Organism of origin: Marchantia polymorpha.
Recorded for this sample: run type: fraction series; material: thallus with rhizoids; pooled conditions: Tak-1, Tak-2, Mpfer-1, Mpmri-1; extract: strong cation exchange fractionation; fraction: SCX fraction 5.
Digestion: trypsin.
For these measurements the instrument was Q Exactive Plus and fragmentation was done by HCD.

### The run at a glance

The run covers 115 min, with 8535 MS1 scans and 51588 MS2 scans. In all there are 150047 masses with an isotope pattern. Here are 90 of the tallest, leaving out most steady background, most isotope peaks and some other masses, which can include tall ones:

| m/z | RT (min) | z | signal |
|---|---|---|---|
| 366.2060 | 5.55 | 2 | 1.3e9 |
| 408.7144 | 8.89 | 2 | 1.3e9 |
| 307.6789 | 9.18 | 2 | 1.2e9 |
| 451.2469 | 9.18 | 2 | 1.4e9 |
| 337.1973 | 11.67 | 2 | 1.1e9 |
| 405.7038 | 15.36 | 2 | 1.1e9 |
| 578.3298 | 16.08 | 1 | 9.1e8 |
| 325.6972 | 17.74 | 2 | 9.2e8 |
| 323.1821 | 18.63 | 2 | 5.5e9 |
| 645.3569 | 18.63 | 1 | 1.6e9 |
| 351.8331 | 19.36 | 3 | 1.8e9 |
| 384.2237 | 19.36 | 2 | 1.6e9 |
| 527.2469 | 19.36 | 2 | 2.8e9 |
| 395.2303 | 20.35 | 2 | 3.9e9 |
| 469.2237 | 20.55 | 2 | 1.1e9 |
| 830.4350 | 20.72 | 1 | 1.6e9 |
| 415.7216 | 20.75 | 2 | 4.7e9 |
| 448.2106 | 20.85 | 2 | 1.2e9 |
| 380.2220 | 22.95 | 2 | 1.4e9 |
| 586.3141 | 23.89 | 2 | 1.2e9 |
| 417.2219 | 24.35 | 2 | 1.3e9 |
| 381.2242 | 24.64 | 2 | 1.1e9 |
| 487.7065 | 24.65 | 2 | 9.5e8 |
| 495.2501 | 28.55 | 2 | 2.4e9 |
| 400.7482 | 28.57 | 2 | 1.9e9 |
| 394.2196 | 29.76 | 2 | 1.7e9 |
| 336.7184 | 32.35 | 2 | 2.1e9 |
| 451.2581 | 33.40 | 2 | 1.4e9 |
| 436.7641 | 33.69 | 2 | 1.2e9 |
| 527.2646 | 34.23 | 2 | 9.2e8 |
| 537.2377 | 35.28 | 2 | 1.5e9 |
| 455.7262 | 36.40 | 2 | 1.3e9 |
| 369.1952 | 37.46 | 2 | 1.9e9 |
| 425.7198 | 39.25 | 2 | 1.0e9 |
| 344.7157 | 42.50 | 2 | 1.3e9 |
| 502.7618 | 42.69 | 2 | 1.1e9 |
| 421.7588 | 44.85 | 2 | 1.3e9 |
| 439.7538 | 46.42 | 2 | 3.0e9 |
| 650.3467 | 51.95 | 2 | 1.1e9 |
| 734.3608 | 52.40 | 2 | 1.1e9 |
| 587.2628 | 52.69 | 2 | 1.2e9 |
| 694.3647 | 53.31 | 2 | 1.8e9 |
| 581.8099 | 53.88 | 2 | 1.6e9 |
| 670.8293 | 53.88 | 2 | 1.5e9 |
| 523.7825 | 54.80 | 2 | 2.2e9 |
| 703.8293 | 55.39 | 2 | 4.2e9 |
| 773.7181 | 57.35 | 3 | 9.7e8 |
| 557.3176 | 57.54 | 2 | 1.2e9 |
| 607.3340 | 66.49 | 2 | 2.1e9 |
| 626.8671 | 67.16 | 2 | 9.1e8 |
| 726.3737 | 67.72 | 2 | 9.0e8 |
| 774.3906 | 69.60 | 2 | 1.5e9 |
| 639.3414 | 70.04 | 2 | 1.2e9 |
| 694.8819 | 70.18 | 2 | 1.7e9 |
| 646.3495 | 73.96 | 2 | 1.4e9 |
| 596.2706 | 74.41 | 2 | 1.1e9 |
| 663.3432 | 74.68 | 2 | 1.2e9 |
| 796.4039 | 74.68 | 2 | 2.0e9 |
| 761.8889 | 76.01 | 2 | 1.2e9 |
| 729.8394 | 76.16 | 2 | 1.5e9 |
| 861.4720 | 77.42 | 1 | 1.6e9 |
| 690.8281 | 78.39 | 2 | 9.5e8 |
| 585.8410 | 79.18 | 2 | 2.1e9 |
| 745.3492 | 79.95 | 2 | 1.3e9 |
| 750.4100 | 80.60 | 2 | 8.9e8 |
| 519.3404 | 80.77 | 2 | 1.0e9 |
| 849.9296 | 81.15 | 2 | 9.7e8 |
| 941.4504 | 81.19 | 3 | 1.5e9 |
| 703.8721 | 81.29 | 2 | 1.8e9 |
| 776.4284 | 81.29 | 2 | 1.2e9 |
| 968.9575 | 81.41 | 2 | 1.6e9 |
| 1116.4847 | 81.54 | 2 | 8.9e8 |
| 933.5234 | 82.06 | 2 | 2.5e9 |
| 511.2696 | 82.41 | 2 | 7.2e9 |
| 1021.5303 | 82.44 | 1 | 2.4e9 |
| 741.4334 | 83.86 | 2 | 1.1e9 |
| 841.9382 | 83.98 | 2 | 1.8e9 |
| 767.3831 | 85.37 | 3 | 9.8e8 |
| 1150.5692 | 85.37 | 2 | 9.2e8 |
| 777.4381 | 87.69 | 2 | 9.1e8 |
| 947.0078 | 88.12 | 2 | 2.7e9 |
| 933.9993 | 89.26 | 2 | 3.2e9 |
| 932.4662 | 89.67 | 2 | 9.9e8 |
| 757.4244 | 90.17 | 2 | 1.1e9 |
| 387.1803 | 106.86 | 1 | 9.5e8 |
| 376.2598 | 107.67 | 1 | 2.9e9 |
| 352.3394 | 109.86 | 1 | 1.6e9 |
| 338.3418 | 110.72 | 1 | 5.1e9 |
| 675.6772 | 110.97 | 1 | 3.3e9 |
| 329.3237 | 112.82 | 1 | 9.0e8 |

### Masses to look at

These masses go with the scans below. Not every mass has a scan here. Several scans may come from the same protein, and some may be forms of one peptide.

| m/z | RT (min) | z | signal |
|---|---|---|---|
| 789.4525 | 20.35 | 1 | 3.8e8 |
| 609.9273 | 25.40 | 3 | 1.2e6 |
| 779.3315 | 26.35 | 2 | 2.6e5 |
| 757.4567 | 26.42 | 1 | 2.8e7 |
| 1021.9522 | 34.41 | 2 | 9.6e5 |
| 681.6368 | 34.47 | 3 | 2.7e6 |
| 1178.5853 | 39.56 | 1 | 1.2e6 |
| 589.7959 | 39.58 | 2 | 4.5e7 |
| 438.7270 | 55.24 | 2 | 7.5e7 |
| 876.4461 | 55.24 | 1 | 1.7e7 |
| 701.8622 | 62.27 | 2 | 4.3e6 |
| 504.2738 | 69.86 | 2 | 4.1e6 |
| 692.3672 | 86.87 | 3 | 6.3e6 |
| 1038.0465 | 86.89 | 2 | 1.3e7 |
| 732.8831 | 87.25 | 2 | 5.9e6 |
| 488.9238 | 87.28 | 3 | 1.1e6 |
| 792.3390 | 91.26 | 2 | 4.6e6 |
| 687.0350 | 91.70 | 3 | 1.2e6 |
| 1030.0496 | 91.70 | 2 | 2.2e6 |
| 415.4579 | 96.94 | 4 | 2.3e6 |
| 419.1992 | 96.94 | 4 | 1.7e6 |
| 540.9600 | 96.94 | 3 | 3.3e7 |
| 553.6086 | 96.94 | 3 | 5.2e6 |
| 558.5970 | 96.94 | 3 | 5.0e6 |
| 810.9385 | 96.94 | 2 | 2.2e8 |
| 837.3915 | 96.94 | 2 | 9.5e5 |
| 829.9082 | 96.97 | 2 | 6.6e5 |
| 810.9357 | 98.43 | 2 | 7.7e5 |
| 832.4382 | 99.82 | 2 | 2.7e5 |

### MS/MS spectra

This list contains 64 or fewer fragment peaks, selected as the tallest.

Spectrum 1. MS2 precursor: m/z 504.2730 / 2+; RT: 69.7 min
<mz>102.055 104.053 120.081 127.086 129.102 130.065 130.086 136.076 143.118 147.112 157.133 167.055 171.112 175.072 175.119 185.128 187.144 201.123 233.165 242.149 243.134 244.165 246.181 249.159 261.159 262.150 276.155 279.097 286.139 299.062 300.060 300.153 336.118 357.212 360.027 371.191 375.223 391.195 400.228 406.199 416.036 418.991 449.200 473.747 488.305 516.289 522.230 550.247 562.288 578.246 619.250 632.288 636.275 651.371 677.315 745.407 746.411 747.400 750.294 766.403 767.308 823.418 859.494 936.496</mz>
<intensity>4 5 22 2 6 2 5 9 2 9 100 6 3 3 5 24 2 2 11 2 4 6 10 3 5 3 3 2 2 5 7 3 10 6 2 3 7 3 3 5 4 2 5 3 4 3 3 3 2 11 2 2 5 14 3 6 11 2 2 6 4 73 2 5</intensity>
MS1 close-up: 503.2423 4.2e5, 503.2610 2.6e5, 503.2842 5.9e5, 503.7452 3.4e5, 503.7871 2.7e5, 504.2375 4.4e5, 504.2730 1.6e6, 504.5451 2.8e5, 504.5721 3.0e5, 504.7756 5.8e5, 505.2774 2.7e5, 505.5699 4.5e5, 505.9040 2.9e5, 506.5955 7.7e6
Sequence: ALGDYLQ[Deamidated]VK
Conf.: 0.99
Annotated peaks:
157.133 → a2+
823.418 → y7+
185.128 → b2+
651.371 → y5+
246.181 → y2+
336.118 → int(GDY)
147.112 → y1+
136.076 → imm(Y)
375.223 → y3+
357.212 → y3-H2O+
129.102 → y1-H2O+
766.403 → y6+
449.200 → int(LGDY)
130.086 → y1-NH3+
406.199 → int(YLQ[Deamidated])
936.496 → y8+
488.305 → y4+
243.134 → int(LQ[Deamidated])
171.112 → int(LG)
286.139 → int(LGD)
242.149 → b3+
143.118 → int(LG-CO)
279.097 → int(DY)

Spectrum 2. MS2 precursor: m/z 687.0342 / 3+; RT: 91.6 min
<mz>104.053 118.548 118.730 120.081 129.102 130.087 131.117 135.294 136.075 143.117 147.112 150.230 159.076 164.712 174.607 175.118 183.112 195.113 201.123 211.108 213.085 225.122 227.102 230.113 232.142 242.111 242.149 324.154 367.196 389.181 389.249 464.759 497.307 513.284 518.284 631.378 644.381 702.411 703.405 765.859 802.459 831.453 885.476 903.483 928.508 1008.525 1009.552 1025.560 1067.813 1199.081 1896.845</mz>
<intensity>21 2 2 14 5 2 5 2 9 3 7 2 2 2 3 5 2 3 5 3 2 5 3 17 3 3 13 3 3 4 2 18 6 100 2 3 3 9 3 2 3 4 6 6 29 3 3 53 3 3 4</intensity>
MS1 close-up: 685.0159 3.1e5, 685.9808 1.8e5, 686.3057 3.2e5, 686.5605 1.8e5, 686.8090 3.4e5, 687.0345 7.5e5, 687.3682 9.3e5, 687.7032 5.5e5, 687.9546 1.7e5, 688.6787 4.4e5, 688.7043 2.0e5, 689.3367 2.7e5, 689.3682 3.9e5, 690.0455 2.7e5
Sequence: LQVGVFSATMPPEALEITR
Conf.: 0.99
Annotated peaks:
513.284 → y9++
1025.560 → y9+
928.508 → y8+
104.053 → imm(M)
464.759 → y8++
120.081 → imm(F)
242.149 → b2+
702.411 → y6+
903.483 → b9+
497.307 → b5+
885.476 → b9-H2O+
225.122 → b2-NH3+
175.118 → y1+
831.453 → y7+
631.378 → y5+
227.102 → int(PE)
644.381 → b6+
195.113 → int(PP)
1008.525 → y9-NH3+
324.154 → int(PPE)
389.249 → y3+
518.284 → y4+
159.076 → int(SA)

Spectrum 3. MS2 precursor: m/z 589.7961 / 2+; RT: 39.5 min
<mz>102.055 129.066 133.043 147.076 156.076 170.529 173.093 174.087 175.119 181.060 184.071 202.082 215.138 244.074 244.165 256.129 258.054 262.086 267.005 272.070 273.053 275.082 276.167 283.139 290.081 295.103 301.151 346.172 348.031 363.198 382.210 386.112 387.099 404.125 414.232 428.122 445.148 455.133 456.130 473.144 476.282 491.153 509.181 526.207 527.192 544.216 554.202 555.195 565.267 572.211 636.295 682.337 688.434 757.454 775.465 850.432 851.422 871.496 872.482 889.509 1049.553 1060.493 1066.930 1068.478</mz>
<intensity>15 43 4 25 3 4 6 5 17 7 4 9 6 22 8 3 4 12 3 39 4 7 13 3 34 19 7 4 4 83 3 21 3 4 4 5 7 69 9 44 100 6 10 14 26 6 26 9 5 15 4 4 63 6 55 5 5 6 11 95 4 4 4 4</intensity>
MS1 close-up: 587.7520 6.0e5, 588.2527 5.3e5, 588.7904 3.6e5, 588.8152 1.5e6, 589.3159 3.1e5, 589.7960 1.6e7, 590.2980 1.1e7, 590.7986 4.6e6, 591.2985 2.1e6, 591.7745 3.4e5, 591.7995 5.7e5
Sequence: EC[Carbamidomethyl]NSVIISTR
Conf.: 0.99
Annotated peaks:
476.282 → y4+
889.509 → y8+
363.198 → y3+
688.434 → y6+
775.465 → y7+
473.144 → b4-H2O+
272.070 → b2-H2O+
290.081 → b2+
386.112 → b3-H2O+
175.119 → y1+
102.055 → a1+
572.211 → b5-H2O+
276.167 → y2+
262.086 → a2+
872.482 → y8-NH3+
202.082 → int(NS)
275.082 → int(C[Carbamidomethyl]N)
301.151 → int(NSV)
871.496 → y8-H2O+
491.153 → b4+
757.454 → y7-H2O+
174.087 → int(NS-CO)
404.125 → b3+
184.071 → int(NS-H2O)
133.043 → imm(C(cam))
414.232 → int(NSVI)
346.172 → y3-NH3+
387.099 → b3-NH3+
283.139 → int(NSV-H2O)

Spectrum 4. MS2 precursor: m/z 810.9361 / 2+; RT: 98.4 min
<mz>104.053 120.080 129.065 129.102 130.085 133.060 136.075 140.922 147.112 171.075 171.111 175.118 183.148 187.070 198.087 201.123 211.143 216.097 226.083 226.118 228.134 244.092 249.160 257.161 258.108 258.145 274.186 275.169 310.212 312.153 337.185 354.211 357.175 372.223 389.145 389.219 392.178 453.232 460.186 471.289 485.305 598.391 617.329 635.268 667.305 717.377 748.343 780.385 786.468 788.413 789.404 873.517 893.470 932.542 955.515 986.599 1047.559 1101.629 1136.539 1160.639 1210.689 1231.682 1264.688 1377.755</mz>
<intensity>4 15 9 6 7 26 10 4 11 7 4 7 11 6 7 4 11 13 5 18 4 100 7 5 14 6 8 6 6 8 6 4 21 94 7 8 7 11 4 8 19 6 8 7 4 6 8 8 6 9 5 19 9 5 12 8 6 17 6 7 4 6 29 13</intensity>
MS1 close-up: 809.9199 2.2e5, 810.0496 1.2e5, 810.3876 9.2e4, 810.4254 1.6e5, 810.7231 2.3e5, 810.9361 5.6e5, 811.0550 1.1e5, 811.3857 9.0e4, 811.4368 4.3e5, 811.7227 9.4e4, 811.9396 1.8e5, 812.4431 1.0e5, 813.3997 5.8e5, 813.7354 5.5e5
Sequence: DQIYDIFQLLPQK
Conf.: 0.99
Annotated peaks:
244.092 → b2+
372.223 → y3+
1264.688 → y10+
357.175 → b3+
485.305 → y4+
873.517 → y7+
226.118 → int(PQ)
1101.629 → y9+
120.080 → imm(F)
216.097 → a2+
147.112 → y1+
211.143 → int(LP)
183.148 → int(LP-CO)
136.075 → imm(Y)
389.219 → int(IFQ)
986.599 → y8+
748.343 → b6+
635.268 → b5+
392.178 → int(IYD)
130.085 → y1-NH3+
129.102 → y1-H2O+
258.145 → y2-NH3+
275.169 → y2+
598.391 → y5+
226.083 → b2-H2O+
257.161 → y2-H2O+
354.211 → y3-H2O+

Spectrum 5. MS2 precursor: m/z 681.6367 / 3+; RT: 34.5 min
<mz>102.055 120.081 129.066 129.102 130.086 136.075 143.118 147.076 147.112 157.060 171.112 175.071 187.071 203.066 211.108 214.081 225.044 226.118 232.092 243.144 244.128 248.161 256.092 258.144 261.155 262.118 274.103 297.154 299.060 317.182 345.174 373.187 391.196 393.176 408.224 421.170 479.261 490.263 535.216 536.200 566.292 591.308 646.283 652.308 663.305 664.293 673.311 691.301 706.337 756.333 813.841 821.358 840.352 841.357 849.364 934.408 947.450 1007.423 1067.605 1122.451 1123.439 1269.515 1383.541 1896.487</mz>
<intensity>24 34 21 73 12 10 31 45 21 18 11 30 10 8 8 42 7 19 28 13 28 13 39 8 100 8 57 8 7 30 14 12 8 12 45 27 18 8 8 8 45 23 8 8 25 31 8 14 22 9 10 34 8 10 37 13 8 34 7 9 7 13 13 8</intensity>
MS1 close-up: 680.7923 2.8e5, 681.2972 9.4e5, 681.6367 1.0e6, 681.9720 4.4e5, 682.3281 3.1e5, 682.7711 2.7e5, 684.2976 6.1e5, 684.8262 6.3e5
Sequence: SSGIADKNFDGEDDTNQTK at M+1
Conf.: 0.99
Annotated peaks:
129.102 → y1-H2O+
147.076 → a2+
214.081 → b3-H2O+
849.364 → y15++
120.081 → imm(F)
821.358 → y7+
1007.423 → y9+
317.182 → a4+
175.071 → b2+
232.092 → b3+
102.055 → imm(E)
591.308 → y5+
706.337 → y6+
147.112 → y1+
157.060 → b2-H2O+
345.174 → b4+
1383.541 → y12+
1269.515 → y11+
248.161 → y2+
934.408 → y17++
130.086 → y1-NH3+
813.841 → y14++
756.333 → y13++
1122.451 → y10+
258.144 → int(SGI)
840.352 → y15-H2O++
490.263 → y4+

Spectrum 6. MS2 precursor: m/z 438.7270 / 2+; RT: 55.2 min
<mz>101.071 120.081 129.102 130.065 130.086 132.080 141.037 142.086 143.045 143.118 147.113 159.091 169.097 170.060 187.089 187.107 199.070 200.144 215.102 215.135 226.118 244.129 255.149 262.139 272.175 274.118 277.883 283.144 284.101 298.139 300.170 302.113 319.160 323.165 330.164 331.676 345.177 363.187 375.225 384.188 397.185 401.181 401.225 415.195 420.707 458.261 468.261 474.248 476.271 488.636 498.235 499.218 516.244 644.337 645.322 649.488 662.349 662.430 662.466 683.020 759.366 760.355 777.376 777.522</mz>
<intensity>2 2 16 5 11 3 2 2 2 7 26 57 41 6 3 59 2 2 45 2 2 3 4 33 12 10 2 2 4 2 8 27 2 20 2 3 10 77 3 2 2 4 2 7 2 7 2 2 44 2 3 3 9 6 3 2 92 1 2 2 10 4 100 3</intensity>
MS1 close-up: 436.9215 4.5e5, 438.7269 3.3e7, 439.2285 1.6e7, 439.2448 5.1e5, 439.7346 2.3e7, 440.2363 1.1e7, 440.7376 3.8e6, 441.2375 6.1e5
Sequence: VDWLTDK
Conf.: 0.99
Annotated peaks:
777.376 → y6+
662.349 → y5+
363.187 → y3+
187.107 → a2+
159.091 → imm(W)
215.102 → b2+
476.271 → y4+
262.139 → y2+
302.113 → int(DW)
147.113 → y1+
323.165 → y5-NH3++
129.102 → y1-H2O+
272.175 → int(WL-CO)
130.086 → y1-NH3+
345.177 → y3-H2O+
274.118 → int(DW-CO)
759.366 → y6-H2O+
516.244 → int(DWLT)
300.170 → int(WL)
458.261 → y4-H2O+
415.195 → int(DWL)
644.337 → y5-H2O+
760.355 → y6-NH3+
401.181 → b3+
244.129 → y2-H2O+
645.322 → y5-NH3+
331.676 → y5++
330.164 → int(LTD)

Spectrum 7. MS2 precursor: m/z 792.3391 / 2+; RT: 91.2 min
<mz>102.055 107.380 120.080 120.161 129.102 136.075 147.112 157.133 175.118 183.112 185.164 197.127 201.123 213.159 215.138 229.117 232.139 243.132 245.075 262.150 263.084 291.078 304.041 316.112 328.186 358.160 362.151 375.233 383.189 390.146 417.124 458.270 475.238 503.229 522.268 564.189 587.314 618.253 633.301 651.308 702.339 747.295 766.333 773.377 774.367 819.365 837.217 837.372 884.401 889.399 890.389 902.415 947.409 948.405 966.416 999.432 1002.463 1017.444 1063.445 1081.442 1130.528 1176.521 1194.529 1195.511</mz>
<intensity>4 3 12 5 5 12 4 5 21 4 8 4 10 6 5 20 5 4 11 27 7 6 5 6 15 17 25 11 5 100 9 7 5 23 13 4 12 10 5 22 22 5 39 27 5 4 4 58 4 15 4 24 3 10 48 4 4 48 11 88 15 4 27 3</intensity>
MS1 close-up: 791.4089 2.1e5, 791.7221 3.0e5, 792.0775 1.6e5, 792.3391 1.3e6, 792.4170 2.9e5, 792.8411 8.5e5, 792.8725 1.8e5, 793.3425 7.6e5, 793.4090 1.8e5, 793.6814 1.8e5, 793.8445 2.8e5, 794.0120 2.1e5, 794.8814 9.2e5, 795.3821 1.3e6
Sequence: C[Pyro-carbamidomethyl]FVLDEADEM[Oxidation]LSR
Conf.: 0.75
Annotated peaks:
390.146 → b3+
1081.442 → y9+
837.372 → y7+
966.416 → y8+
1017.444 → y9-CH4SO+
766.333 → y6+
262.150 → y2+
773.377 → y7-CH4SO+
1194.529 → y10+
362.151 → a3+
902.415 → y8-CH4SO+
503.229 → b4+
702.339 → y6-CH4SO+
651.308 → y5+
175.118 → y1+
229.117 → int(LD)
358.160 → int(LDE)
1130.528 → y10-CH4SO+
328.186 → int(VLD)
522.268 → y4+
587.314 → y5-CH4SO+
120.080 → imm(F)
375.233 → y3+
245.075 → int(DE)
618.253 → b5+
201.123 → int(LS)
948.405 → y8-H2O+
185.164 → int(VL-CO)
263.084 → a2+
458.270 → y4-CH4SO+
316.112 → int(DEA)
213.159 → int(VL)
291.078 → b2+
475.238 → a4+
747.295 → b6+
633.301 → y5-H2O+
1176.521 → y10-H2O+
183.112 → int(LS-H2O)
819.365 → y7-H2O+
102.055 → imm(E)

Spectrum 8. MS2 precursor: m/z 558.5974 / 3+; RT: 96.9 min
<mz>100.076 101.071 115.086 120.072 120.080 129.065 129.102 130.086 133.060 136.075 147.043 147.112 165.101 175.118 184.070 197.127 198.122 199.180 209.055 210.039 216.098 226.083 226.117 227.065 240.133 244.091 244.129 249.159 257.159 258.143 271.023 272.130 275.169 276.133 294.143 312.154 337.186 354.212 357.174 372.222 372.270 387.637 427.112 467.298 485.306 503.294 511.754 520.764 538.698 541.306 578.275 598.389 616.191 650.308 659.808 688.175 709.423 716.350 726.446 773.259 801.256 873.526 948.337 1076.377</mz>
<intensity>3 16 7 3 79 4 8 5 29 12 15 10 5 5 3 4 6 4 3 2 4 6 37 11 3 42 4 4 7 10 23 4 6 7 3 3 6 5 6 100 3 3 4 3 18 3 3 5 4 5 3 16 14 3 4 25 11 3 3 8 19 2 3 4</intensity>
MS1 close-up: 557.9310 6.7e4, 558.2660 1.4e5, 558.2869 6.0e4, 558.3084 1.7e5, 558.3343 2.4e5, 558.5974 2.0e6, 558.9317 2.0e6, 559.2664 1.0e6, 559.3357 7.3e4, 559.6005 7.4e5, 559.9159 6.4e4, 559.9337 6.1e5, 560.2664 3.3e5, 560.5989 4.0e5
Relative to scan 4, this peptide measures about 52.91 Da heavier. Recurring here: scan 4's b2+, b3+, y1+, y2+, y3+, y4+, y5+ and y7+. Moved by the same mass: that scan's b5+ to 688.175, b6+ to 801.256.
Sequence: DQIYDIFQLLPQK with an iron(III) ion in place of three protons (+52.911 Da); the site is not settled
Conf.: 0.90
Annotated peaks:
372.222 → y3+
120.080 → imm(F)
244.091 → b2+
226.117 → int(PQ)
688.175 → b5+
801.256 → b6+
485.306 → y4+
101.071 → imm(Q)
598.389 → y5+
136.075 → imm(Y)
709.423 → y6-NH3+
227.065 → b2-NH3+
258.143 → y2-NH3+
147.112 → y1+
773.259 → a6+
129.102 → y1-H2O+
276.133 → int(FQ)
257.159 → y2-H2O+
275.169 → y2+
357.174 → b3+
198.122 → int(PQ-CO)
226.083 → b2-H2O+
130.086 → y1-NH3+
354.212 → y3-H2O+
216.098 → a2+
1076.377 → b8+
726.446 → y6+
948.337 → b7+
467.298 → y4-H2O+
873.526 → y7+

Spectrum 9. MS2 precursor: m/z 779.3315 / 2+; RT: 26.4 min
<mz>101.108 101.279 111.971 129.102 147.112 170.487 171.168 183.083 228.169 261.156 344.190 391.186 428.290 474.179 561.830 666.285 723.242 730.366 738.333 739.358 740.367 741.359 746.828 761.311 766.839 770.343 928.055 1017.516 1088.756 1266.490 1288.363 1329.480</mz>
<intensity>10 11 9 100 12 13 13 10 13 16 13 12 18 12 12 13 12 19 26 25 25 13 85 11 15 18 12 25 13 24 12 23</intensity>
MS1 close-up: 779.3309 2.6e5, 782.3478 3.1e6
Sequence: KVGDDEDNEFM[Oxidation]GGK at M+1
Conf.: 0.60
Annotated peaks:
129.102 → y1-H2O+
746.828 → prec-CH4SO++
1329.480 → y12+
261.156 → y3+
666.285 → y6-H2O+
228.169 → b2+
344.190 → y4-CH4SO+
147.112 → y1+
101.108 → a1+

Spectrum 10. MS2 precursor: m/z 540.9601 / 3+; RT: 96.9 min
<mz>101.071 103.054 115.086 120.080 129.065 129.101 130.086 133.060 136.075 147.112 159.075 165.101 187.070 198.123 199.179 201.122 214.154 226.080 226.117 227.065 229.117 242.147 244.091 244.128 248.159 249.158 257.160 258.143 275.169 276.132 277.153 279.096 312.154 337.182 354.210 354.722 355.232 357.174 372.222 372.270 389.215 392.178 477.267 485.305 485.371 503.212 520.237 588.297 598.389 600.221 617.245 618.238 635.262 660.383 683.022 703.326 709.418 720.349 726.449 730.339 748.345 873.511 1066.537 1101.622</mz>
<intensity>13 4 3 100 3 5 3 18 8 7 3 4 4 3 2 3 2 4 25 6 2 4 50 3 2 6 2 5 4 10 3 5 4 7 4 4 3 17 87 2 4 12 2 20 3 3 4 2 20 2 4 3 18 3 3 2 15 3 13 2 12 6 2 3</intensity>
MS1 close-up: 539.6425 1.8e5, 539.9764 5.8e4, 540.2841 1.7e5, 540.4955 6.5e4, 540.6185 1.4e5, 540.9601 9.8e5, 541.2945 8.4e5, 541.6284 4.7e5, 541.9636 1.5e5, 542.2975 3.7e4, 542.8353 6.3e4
Same neutral mass as scan 4, in a different charge state, but 2 min earlier. The peaks in common include scan 4's b6+, y1+, y2+, y3+, y4+, y5+, y7+ and y9+.
Sequence: DQIYDIFQLLPQK
Conf.: 0.99
Annotated peaks:
120.080 → imm(F)
372.222 → y3+
244.091 → b2+
226.117 → int(PQ)
598.389 → y5+
485.305 → y4+
635.262 → b5+
357.174 → b3+
709.418 → y6-NH3+
101.071 → imm(Q)
726.449 → y6+
748.345 → b6+
392.178 → int(IYD)
276.132 → int(FQ)
136.075 → imm(Y)
147.112 → y1+
227.065 → b2-NH3+
873.511 → y7+
249.158 → int(IY-CO)
258.143 → y2-NH3+
129.101 → y1-H2O+
279.096 → int(YD)
520.237 → b4+
354.210 → y3-H2O+
226.080 → b2-H2O+
275.169 → y2+
389.215 → int(IFQ)
617.245 → b5-H2O+
242.147 → int(QI)
355.232 → int(QLL)
1101.622 → y9+
618.238 → b5-NH3+
201.122 → int(DI-CO)
277.153 → int(IY)
130.086 → y1-NH3+
503.212 → b4-NH3+
198.123 → int(PQ-CO)
720.349 → a6+
229.117 → int(DI)
257.160 → y2-H2O+
214.154 → int(QI-CO)
730.339 → b6-H2O+

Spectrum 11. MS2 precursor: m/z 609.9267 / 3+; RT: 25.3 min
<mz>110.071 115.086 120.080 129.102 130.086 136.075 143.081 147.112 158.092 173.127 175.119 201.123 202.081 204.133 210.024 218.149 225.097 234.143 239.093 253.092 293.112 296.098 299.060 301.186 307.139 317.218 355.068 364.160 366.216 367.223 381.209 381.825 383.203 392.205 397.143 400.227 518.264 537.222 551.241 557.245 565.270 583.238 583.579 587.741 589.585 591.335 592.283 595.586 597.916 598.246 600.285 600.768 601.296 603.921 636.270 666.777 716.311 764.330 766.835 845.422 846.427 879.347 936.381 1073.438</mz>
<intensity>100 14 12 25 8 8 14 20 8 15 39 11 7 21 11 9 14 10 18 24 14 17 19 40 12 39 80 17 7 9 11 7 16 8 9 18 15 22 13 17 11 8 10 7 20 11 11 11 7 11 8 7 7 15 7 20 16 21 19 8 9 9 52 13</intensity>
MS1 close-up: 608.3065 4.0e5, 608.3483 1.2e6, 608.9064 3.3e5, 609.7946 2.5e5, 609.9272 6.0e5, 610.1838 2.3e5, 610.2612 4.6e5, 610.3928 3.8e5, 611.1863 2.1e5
Sequence: [Carbamyl]-DHTVSATHGDMDQNTR
Conf.: 0.75
Annotated peaks:
110.071 → imm(H)
936.381 → y8+
175.119 → y1+
537.222 → y9++
764.330 → y6+
666.777 → y12++
766.835 → y14++
296.098 → b2+
557.245 → y15+++
716.311 → y13++
603.921 → prec-H2O+++
518.264 → y4+
1073.438 → y9+
598.246 → b11++
397.143 → b3+
879.347 → y7+
158.092 → y1-NH3+
583.238 → b5+
587.741 → y10++
636.270 → b6-H2O+

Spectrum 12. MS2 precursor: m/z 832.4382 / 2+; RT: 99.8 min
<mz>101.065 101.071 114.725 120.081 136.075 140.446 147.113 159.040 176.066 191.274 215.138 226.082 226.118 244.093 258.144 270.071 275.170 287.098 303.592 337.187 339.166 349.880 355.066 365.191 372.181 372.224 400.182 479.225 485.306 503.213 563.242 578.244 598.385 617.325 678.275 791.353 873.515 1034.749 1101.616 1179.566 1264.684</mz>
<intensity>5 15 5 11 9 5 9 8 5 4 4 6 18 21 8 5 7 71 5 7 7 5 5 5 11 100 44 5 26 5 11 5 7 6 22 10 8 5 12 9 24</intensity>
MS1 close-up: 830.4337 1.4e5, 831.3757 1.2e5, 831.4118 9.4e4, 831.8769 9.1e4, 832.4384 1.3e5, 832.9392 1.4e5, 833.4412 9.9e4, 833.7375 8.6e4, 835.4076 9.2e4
Compared with scan 10, the neutral mass is about 43.00 Da heavier. Shared peaks include scan 10's y1+, y2+, y3+, y4+, y5+, y7+ and y9+. Moved by the same mass: scan 10's b2+ to 287.098, b3+ to 400.182, b4+ to 563.242, b5+ to 678.275, b6+ to 791.353.
Sequence: [Carbamyl]-DQIYDIFQLLPQK
Conf.: 0.90
Annotated peaks:
372.224 → y3+
287.098 → b2+
400.182 → b3+
485.306 → y4+
1264.684 → y10+
678.275 → b5+
226.118 → int(PQ)
101.071 → imm(Q)
1101.616 → y9+
120.081 → imm(F)
372.181 → a3+
563.242 → b4+
791.353 → b6+
147.113 → y1+
136.075 → imm(Y)
1179.566 → b9+
873.515 → y7+
159.040 → b1+
258.144 → y2-NH3+
598.385 → y5+
275.170 → y2+
270.071 → b2-NH3+

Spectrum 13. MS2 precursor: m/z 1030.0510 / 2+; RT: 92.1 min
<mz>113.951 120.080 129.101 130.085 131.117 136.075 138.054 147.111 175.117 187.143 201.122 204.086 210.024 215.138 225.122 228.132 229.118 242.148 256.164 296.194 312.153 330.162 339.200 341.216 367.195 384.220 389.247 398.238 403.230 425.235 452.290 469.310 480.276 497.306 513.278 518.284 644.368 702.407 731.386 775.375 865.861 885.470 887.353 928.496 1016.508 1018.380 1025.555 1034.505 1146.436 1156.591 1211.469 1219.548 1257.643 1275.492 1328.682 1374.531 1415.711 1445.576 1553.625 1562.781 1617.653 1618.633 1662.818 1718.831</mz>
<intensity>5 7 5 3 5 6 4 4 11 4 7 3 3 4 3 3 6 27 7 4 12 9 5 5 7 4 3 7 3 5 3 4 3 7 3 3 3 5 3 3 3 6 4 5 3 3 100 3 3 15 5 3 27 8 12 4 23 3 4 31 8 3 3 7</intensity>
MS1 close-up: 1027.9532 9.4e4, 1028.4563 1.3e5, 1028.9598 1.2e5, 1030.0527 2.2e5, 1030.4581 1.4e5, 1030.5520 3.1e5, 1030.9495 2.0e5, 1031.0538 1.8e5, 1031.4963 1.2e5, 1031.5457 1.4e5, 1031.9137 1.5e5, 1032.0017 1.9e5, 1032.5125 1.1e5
The same neutral mass as scan 2, in a different charge state. Recurring here: that scan's b6+, y1+, y3+, y4+, y6+, y8+, y9+ and y9++.
Sequence: LQVGVFSATMPPEALEITR
Conf.: 0.99
Annotated peaks:
1025.555 → y9+
1562.781 → y14+
242.148 → b2+
1257.643 → y11+
1415.711 → y13+
1156.591 → y10+
1328.682 → y12+
175.117 → y1+
120.080 → imm(F)
497.306 → b5+
256.164 → int(VGV)
398.238 → b4+
885.470 → b9-H2O+
928.496 → y8+
341.216 → b3+
702.407 → y6+
384.220 → int(QVGV)
469.310 → a5+
187.143 → int(IT-CO)
215.138 → int(IT)
403.230 → int(VGVF)
389.247 → y3+
1016.508 → b10-H2O+
518.284 → y4+
228.132 → int(QV)
225.122 → b2-NH3+
513.278 → y9++
644.368 → b6+
480.276 → b5-NH3+

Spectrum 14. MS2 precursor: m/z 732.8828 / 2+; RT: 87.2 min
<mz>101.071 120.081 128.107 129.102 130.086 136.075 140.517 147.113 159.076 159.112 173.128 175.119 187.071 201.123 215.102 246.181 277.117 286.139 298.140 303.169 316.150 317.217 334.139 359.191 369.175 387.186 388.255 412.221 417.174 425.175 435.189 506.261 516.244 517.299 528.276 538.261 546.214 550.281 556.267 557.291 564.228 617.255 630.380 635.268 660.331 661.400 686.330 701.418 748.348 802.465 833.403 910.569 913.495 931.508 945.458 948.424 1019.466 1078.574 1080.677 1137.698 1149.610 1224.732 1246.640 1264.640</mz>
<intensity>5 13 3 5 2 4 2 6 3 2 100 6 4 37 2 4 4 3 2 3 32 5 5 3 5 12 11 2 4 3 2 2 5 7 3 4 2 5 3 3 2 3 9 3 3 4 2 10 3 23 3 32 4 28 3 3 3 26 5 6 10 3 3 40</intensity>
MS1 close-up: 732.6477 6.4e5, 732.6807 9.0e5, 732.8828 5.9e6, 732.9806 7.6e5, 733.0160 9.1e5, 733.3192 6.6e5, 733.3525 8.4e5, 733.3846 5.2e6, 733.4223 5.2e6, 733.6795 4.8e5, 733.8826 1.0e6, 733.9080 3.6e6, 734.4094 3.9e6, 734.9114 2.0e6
Sequence: TVDAFETALEAAVK
Conf.: 0.99
Annotated peaks:
173.128 → a2+
1264.640 → y12+
201.123 → b2+
316.150 → b3+
931.508 → y9+
1078.574 → y10+
802.465 → y8+
120.081 → imm(F)
387.186 → b4+
388.255 → y4+
701.418 → y7+
1149.610 → y11+
630.380 → y6+
517.299 → y5+
147.113 → y1+
317.217 → y3+
129.102 → y1-H2O+
369.175 → b4-H2O+
334.139 → int(DAF)
516.244 → b5-H2O+
277.117 → int(FE)
246.181 → y2+
913.495 → y9-H2O+
187.071 → int(DA)
359.191 → a4+
286.139 → int(VDA)
159.076 → int(DA-CO)
215.102 → int(VD)
130.086 → y1-NH3+
298.140 → b3-H2O+

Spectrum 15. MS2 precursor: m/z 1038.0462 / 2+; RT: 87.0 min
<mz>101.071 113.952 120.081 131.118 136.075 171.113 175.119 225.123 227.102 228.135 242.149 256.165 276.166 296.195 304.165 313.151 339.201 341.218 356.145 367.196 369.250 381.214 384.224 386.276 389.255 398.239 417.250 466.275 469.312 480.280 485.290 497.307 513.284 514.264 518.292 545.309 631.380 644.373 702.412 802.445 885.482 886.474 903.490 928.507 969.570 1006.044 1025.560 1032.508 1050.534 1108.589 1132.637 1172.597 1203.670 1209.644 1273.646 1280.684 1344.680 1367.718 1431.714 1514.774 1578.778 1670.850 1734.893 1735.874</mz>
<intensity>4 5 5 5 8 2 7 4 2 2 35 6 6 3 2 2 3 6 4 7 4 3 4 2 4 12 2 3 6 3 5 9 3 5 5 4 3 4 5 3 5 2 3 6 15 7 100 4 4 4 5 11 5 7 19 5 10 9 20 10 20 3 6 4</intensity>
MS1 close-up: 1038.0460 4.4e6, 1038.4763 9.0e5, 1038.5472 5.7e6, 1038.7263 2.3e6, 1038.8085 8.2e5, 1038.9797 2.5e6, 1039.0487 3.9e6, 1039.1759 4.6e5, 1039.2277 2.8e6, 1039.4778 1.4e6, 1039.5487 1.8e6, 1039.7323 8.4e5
Relative to scan 13, this peptide measures about 15.99 Da heavier. Shared peaks include scan 13's b5+, b6+, y1+, y4+, y6+, y8+, y9+ and y9++. Moved by the same mass: that scan's y10+ to 1172.597, y11+ to 1273.646, y12+ to 1344.680, y13+ to 1431.714, y14+ to 1578.778.
Sequence: LQVGVFSATM[Oxidation]PPEALEITR
Conf.: 0.99
Annotated peaks:
1025.560 → y9+
242.149 → b2+
1578.778 → y14+
1431.714 → y13+
1273.646 → y11+
398.239 → b4+
1172.597 → y10+
1344.680 → y12+
1514.774 → y14-CH4SO+
1367.718 → y13-CH4SO+
497.307 → b5+
1209.644 → y11-CH4SO+
1006.044 → prec-CH4SO++
175.119 → y1+
469.312 → a5+
341.218 → b3+
276.166 → y2+
256.165 → int(VGV)
928.507 → y8+
702.412 → y6+
518.292 → y4+
1280.684 → y12-CH4SO+
885.482 → b9-H2O+
120.081 → imm(F)
1032.508 → b10-H2O+
384.224 → int(QVGV)
225.123 → b2-NH3+
644.373 → b6+
1050.534 → b10+
101.071 → imm(Q)
513.284 → y9++
480.280 → b5-NH3+
903.490 → b9+
631.380 → y5+
381.214 → b4-NH3+
802.445 → b8+
228.135 → int(QV)
304.165 → int(GVF)
227.102 → int(PE)

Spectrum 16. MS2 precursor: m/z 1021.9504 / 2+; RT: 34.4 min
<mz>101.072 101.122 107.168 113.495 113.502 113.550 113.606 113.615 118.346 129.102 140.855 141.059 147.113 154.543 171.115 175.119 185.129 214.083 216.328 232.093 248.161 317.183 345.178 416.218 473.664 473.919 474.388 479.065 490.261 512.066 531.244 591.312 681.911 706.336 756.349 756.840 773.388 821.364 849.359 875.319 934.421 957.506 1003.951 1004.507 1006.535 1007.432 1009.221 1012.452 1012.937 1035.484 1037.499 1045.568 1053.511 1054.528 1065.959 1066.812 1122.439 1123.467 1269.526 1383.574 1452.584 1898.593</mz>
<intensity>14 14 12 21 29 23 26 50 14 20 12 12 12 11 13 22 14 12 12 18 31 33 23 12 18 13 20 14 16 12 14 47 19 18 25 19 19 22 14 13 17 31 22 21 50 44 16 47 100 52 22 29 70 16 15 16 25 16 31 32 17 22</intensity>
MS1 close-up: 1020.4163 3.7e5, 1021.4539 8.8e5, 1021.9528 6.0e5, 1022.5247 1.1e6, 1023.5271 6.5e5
Sequence: SSGIADKNFDGEDDTNQTK at M+1
Conf.: 0.99
Annotated peaks:
1012.937 → prec-NH3++
1035.484 → b10+
1012.452 → prec-H2O++
591.312 → y5+
1007.432 → y9+
317.183 → a4+
1383.574 → y12+
1269.526 → y11+
248.161 → y2+
756.349 → y13++
1122.439 → y10+
345.178 → b4+
821.364 → y7+
129.102 → y1-H2O+
773.388 → b8+
706.336 → y6+
232.093 → b3+
934.421 → y17++
490.261 → y4+
849.359 → y15++
185.129 → int(IA)
101.072 → imm(Q)
531.244 → b6+
171.115 → int(GI)
416.218 → b5+
214.083 → b3-H2O+
147.113 → y1+

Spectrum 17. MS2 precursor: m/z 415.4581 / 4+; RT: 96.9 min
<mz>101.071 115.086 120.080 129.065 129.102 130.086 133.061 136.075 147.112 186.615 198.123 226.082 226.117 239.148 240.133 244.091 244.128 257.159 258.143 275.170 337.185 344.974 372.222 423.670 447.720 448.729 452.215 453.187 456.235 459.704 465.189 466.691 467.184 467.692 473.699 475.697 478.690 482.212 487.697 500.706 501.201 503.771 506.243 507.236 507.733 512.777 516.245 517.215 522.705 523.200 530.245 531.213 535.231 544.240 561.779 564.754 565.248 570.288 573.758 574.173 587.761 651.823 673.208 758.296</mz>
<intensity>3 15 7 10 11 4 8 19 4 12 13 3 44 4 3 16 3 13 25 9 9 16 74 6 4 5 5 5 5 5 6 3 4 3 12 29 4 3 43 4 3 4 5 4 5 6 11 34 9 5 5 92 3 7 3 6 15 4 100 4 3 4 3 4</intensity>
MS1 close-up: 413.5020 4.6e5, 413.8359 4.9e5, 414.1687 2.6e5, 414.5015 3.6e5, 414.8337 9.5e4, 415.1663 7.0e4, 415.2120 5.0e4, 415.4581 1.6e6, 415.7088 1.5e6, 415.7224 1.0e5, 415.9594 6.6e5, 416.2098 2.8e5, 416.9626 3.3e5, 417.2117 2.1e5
Relative to scan 10, this peptide measures about 37.94 Da heavier. Recurring here: scan 10's b2+, y1+, y2+ and y3+. Shifted by that mass: that scan's b5+ to 673.208.
Sequence: DQIYDIFQLLPQK plus a calcium ion in place of two protons (+37.947 Da), site not determined
Conf.: 0.90
Annotated peaks:
372.222 → y3+
258.143 → y2-NH3+
136.075 → imm(Y)
244.091 → b2+
257.159 → y2-H2O+
186.615 → y3++
129.102 → y1-H2O+
275.170 → y2+
120.080 → imm(F)
130.086 → y1-NH3+
147.112 → y1+
570.288 → y9++
651.823 → y10++
561.779 → y9-NH3++
226.082 → b2-H2O+
673.208 → b5+
101.071 → imm(Q)

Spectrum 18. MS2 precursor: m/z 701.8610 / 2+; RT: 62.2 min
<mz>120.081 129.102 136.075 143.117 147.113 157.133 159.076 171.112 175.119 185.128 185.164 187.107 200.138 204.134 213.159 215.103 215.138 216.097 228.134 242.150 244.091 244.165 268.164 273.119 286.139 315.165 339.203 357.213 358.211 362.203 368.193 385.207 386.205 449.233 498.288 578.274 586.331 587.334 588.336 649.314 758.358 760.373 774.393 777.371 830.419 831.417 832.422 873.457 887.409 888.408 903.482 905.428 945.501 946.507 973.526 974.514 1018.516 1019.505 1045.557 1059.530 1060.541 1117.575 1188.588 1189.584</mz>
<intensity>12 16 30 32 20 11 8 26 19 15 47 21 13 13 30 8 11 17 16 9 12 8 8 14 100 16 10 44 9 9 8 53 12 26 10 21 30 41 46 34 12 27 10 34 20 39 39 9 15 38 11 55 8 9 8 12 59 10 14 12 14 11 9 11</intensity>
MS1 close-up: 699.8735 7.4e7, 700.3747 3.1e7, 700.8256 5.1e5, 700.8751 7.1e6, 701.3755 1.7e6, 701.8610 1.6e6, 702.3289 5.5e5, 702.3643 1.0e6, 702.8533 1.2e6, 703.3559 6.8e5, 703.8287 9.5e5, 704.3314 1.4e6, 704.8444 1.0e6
Sequence: GLDVIQQAQ[Deamidated]SGTGK
Conf.: 0.99
Annotated peaks:
286.139 → b3+
1018.516 → y10+
905.428 → y9+
385.207 → b4+
185.164 → int(VI-CO)
357.213 → a4+
888.408 → y9-NH3+
777.371 → y8+
649.314 → y7+
143.117 → a2+
213.159 → int(VI)
449.233 → y5+
171.112 → b2+
187.107 → y2-NH3+
578.274 → y6+
147.113 → y1+
216.097 → int(GTG)
129.102 → y1-H2O+
887.409 → y9-H2O+
204.134 → y2+
1117.575 → y11+
498.288 → b5+
242.150 → int(IQ)
362.203 → y4+
159.076 → int(GT)
215.103 → int(DV)

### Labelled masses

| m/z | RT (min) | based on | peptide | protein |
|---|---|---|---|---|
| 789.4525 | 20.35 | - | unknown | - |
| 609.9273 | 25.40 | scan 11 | [Carbamyl]-DHTVSATHGDMDQNTR (uncertain) | RNA helicase (A0A176VKJ8), if the peptide is right |
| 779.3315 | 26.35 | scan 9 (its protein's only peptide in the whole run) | KVGDDEDNEFM[Oxidation]GGK at M+1 (uncertain) | RRM domain-containing protein (A0A176VK52), if the peptide is right (rests on one peptide) |
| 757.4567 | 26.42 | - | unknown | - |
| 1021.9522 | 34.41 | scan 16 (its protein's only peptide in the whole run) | SSGIADKNFDGEDDTNQTK at M+1 | E3 UFM1-protein ligase 1 homolog (A0A176VJP9) (rests on one peptide) |
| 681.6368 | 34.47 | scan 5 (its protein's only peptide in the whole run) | SSGIADKNFDGEDDTNQTK at M+1 | E3 UFM1-protein ligase 1 homolog (A0A176VJP9) (rests on one peptide) |
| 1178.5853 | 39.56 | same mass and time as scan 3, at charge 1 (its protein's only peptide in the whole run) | EC[Carbamidomethyl]NSVIISTR | C-type lectin domain-containing protein (A0AAF6B0G3) (rests on one peptide) |
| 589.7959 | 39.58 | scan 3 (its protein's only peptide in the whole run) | EC[Carbamidomethyl]NSVIISTR | C-type lectin domain-containing protein (A0AAF6B0G3) (rests on one peptide) |
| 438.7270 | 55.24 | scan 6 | VDWLTDK | RNA helicase (A0A176VKJ8) |
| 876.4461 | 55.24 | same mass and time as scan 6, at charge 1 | VDWLTDK | RNA helicase (A0A176VKJ8) |
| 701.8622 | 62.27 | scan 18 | GLDVIQQAQ[Deamidated]SGTGK | RNA helicase (A0A176VKJ8) |
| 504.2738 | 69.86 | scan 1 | ALGDYLQ[Deamidated]VK | RNA helicase (A0A176VKJ8) |
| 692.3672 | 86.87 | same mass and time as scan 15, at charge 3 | LQVGVFSATM[Oxidation]PPEALEITR | RNA helicase (A0A176VKJ8) |
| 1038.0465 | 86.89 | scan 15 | LQVGVFSATM[Oxidation]PPEALEITR | RNA helicase (A0A176VKJ8) |
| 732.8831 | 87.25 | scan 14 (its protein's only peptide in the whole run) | TVDAFETALEAAVK | E3 UFM1-protein ligase 1 homolog (A0A176VJP9) (rests on one peptide) |
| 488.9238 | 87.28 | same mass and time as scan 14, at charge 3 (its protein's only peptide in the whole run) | TVDAFETALEAAVK | E3 UFM1-protein ligase 1 homolog (A0A176VJP9) (rests on one peptide) |
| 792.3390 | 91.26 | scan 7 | C[Pyro-carbamidomethyl]FVLDEADEM[Oxidation]LSR (uncertain) | RNA helicase (A0A176VKJ8), if the peptide is right |
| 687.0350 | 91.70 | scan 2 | LQVGVFSATMPPEALEITR | RNA helicase (A0A176VKJ8) |
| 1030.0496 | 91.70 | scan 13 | LQVGVFSATMPPEALEITR | RNA helicase (A0A176VKJ8) |
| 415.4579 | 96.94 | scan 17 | DQIYDIFQLLPQK + a calcium ion in place of two protons (+37.947 Da) (site open) | RNA helicase (A0A176VKJ8) |
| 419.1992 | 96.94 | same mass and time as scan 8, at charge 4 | DQIYDIFQLLPQK with an iron(III) ion in place of three protons (+52.911 Da); the site is not settled | RNA helicase (A0A176VKJ8) |
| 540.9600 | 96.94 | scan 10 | DQIYDIFQLLPQK | RNA helicase (A0A176VKJ8) |
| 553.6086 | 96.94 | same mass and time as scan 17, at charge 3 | DQIYDIFQLLPQK with a calcium ion in place of two protons (+37.947 Da) (unlocalised) | RNA helicase (A0A176VKJ8) |
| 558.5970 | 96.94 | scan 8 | DQIYDIFQLLPQK and an iron(III) ion in place of three protons (+52.911 Da), position not fixed by the fragments | RNA helicase (A0A176VKJ8) |
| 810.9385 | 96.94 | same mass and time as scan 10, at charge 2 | DQIYDIFQLLPQK | RNA helicase (A0A176VKJ8) |
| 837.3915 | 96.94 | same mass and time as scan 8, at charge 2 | DQIYDIFQLLPQK + an iron(III) ion in place of three protons (+52.911 Da) (site open) | RNA helicase (A0A176VKJ8) |
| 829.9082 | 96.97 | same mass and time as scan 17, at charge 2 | DQIYDIFQLLPQK and a calcium ion in place of two protons (+37.947 Da), position not fixed by the fragments | RNA helicase (A0A176VKJ8) |
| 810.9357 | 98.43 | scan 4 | DQIYDIFQLLPQK | RNA helicase (A0A176VKJ8) |
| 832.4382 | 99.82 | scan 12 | [Carbamyl]-DQIYDIFQLLPQK | RNA helicase (A0A176VKJ8) |

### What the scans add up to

- Scans 1, 2, 4, 6, 8, 10, 12, 13, 15, 17 and 18: 5 peptides of RNA helicase (AXG93_3661s1020, A0A176VKJ8). These scans cover residues 125-138, 178-186, 249-280 and 340-346 of its 461 residues. Scans 7 and 11 may belong here too.
- Scans 5, 14 and 16: 2 peptides of E3 UFM1-protein ligase 1 homolog (AXG93_4012s1090, A0A176VJP9). These scans cover residues 421-439 and 686-699 of its 836 residues.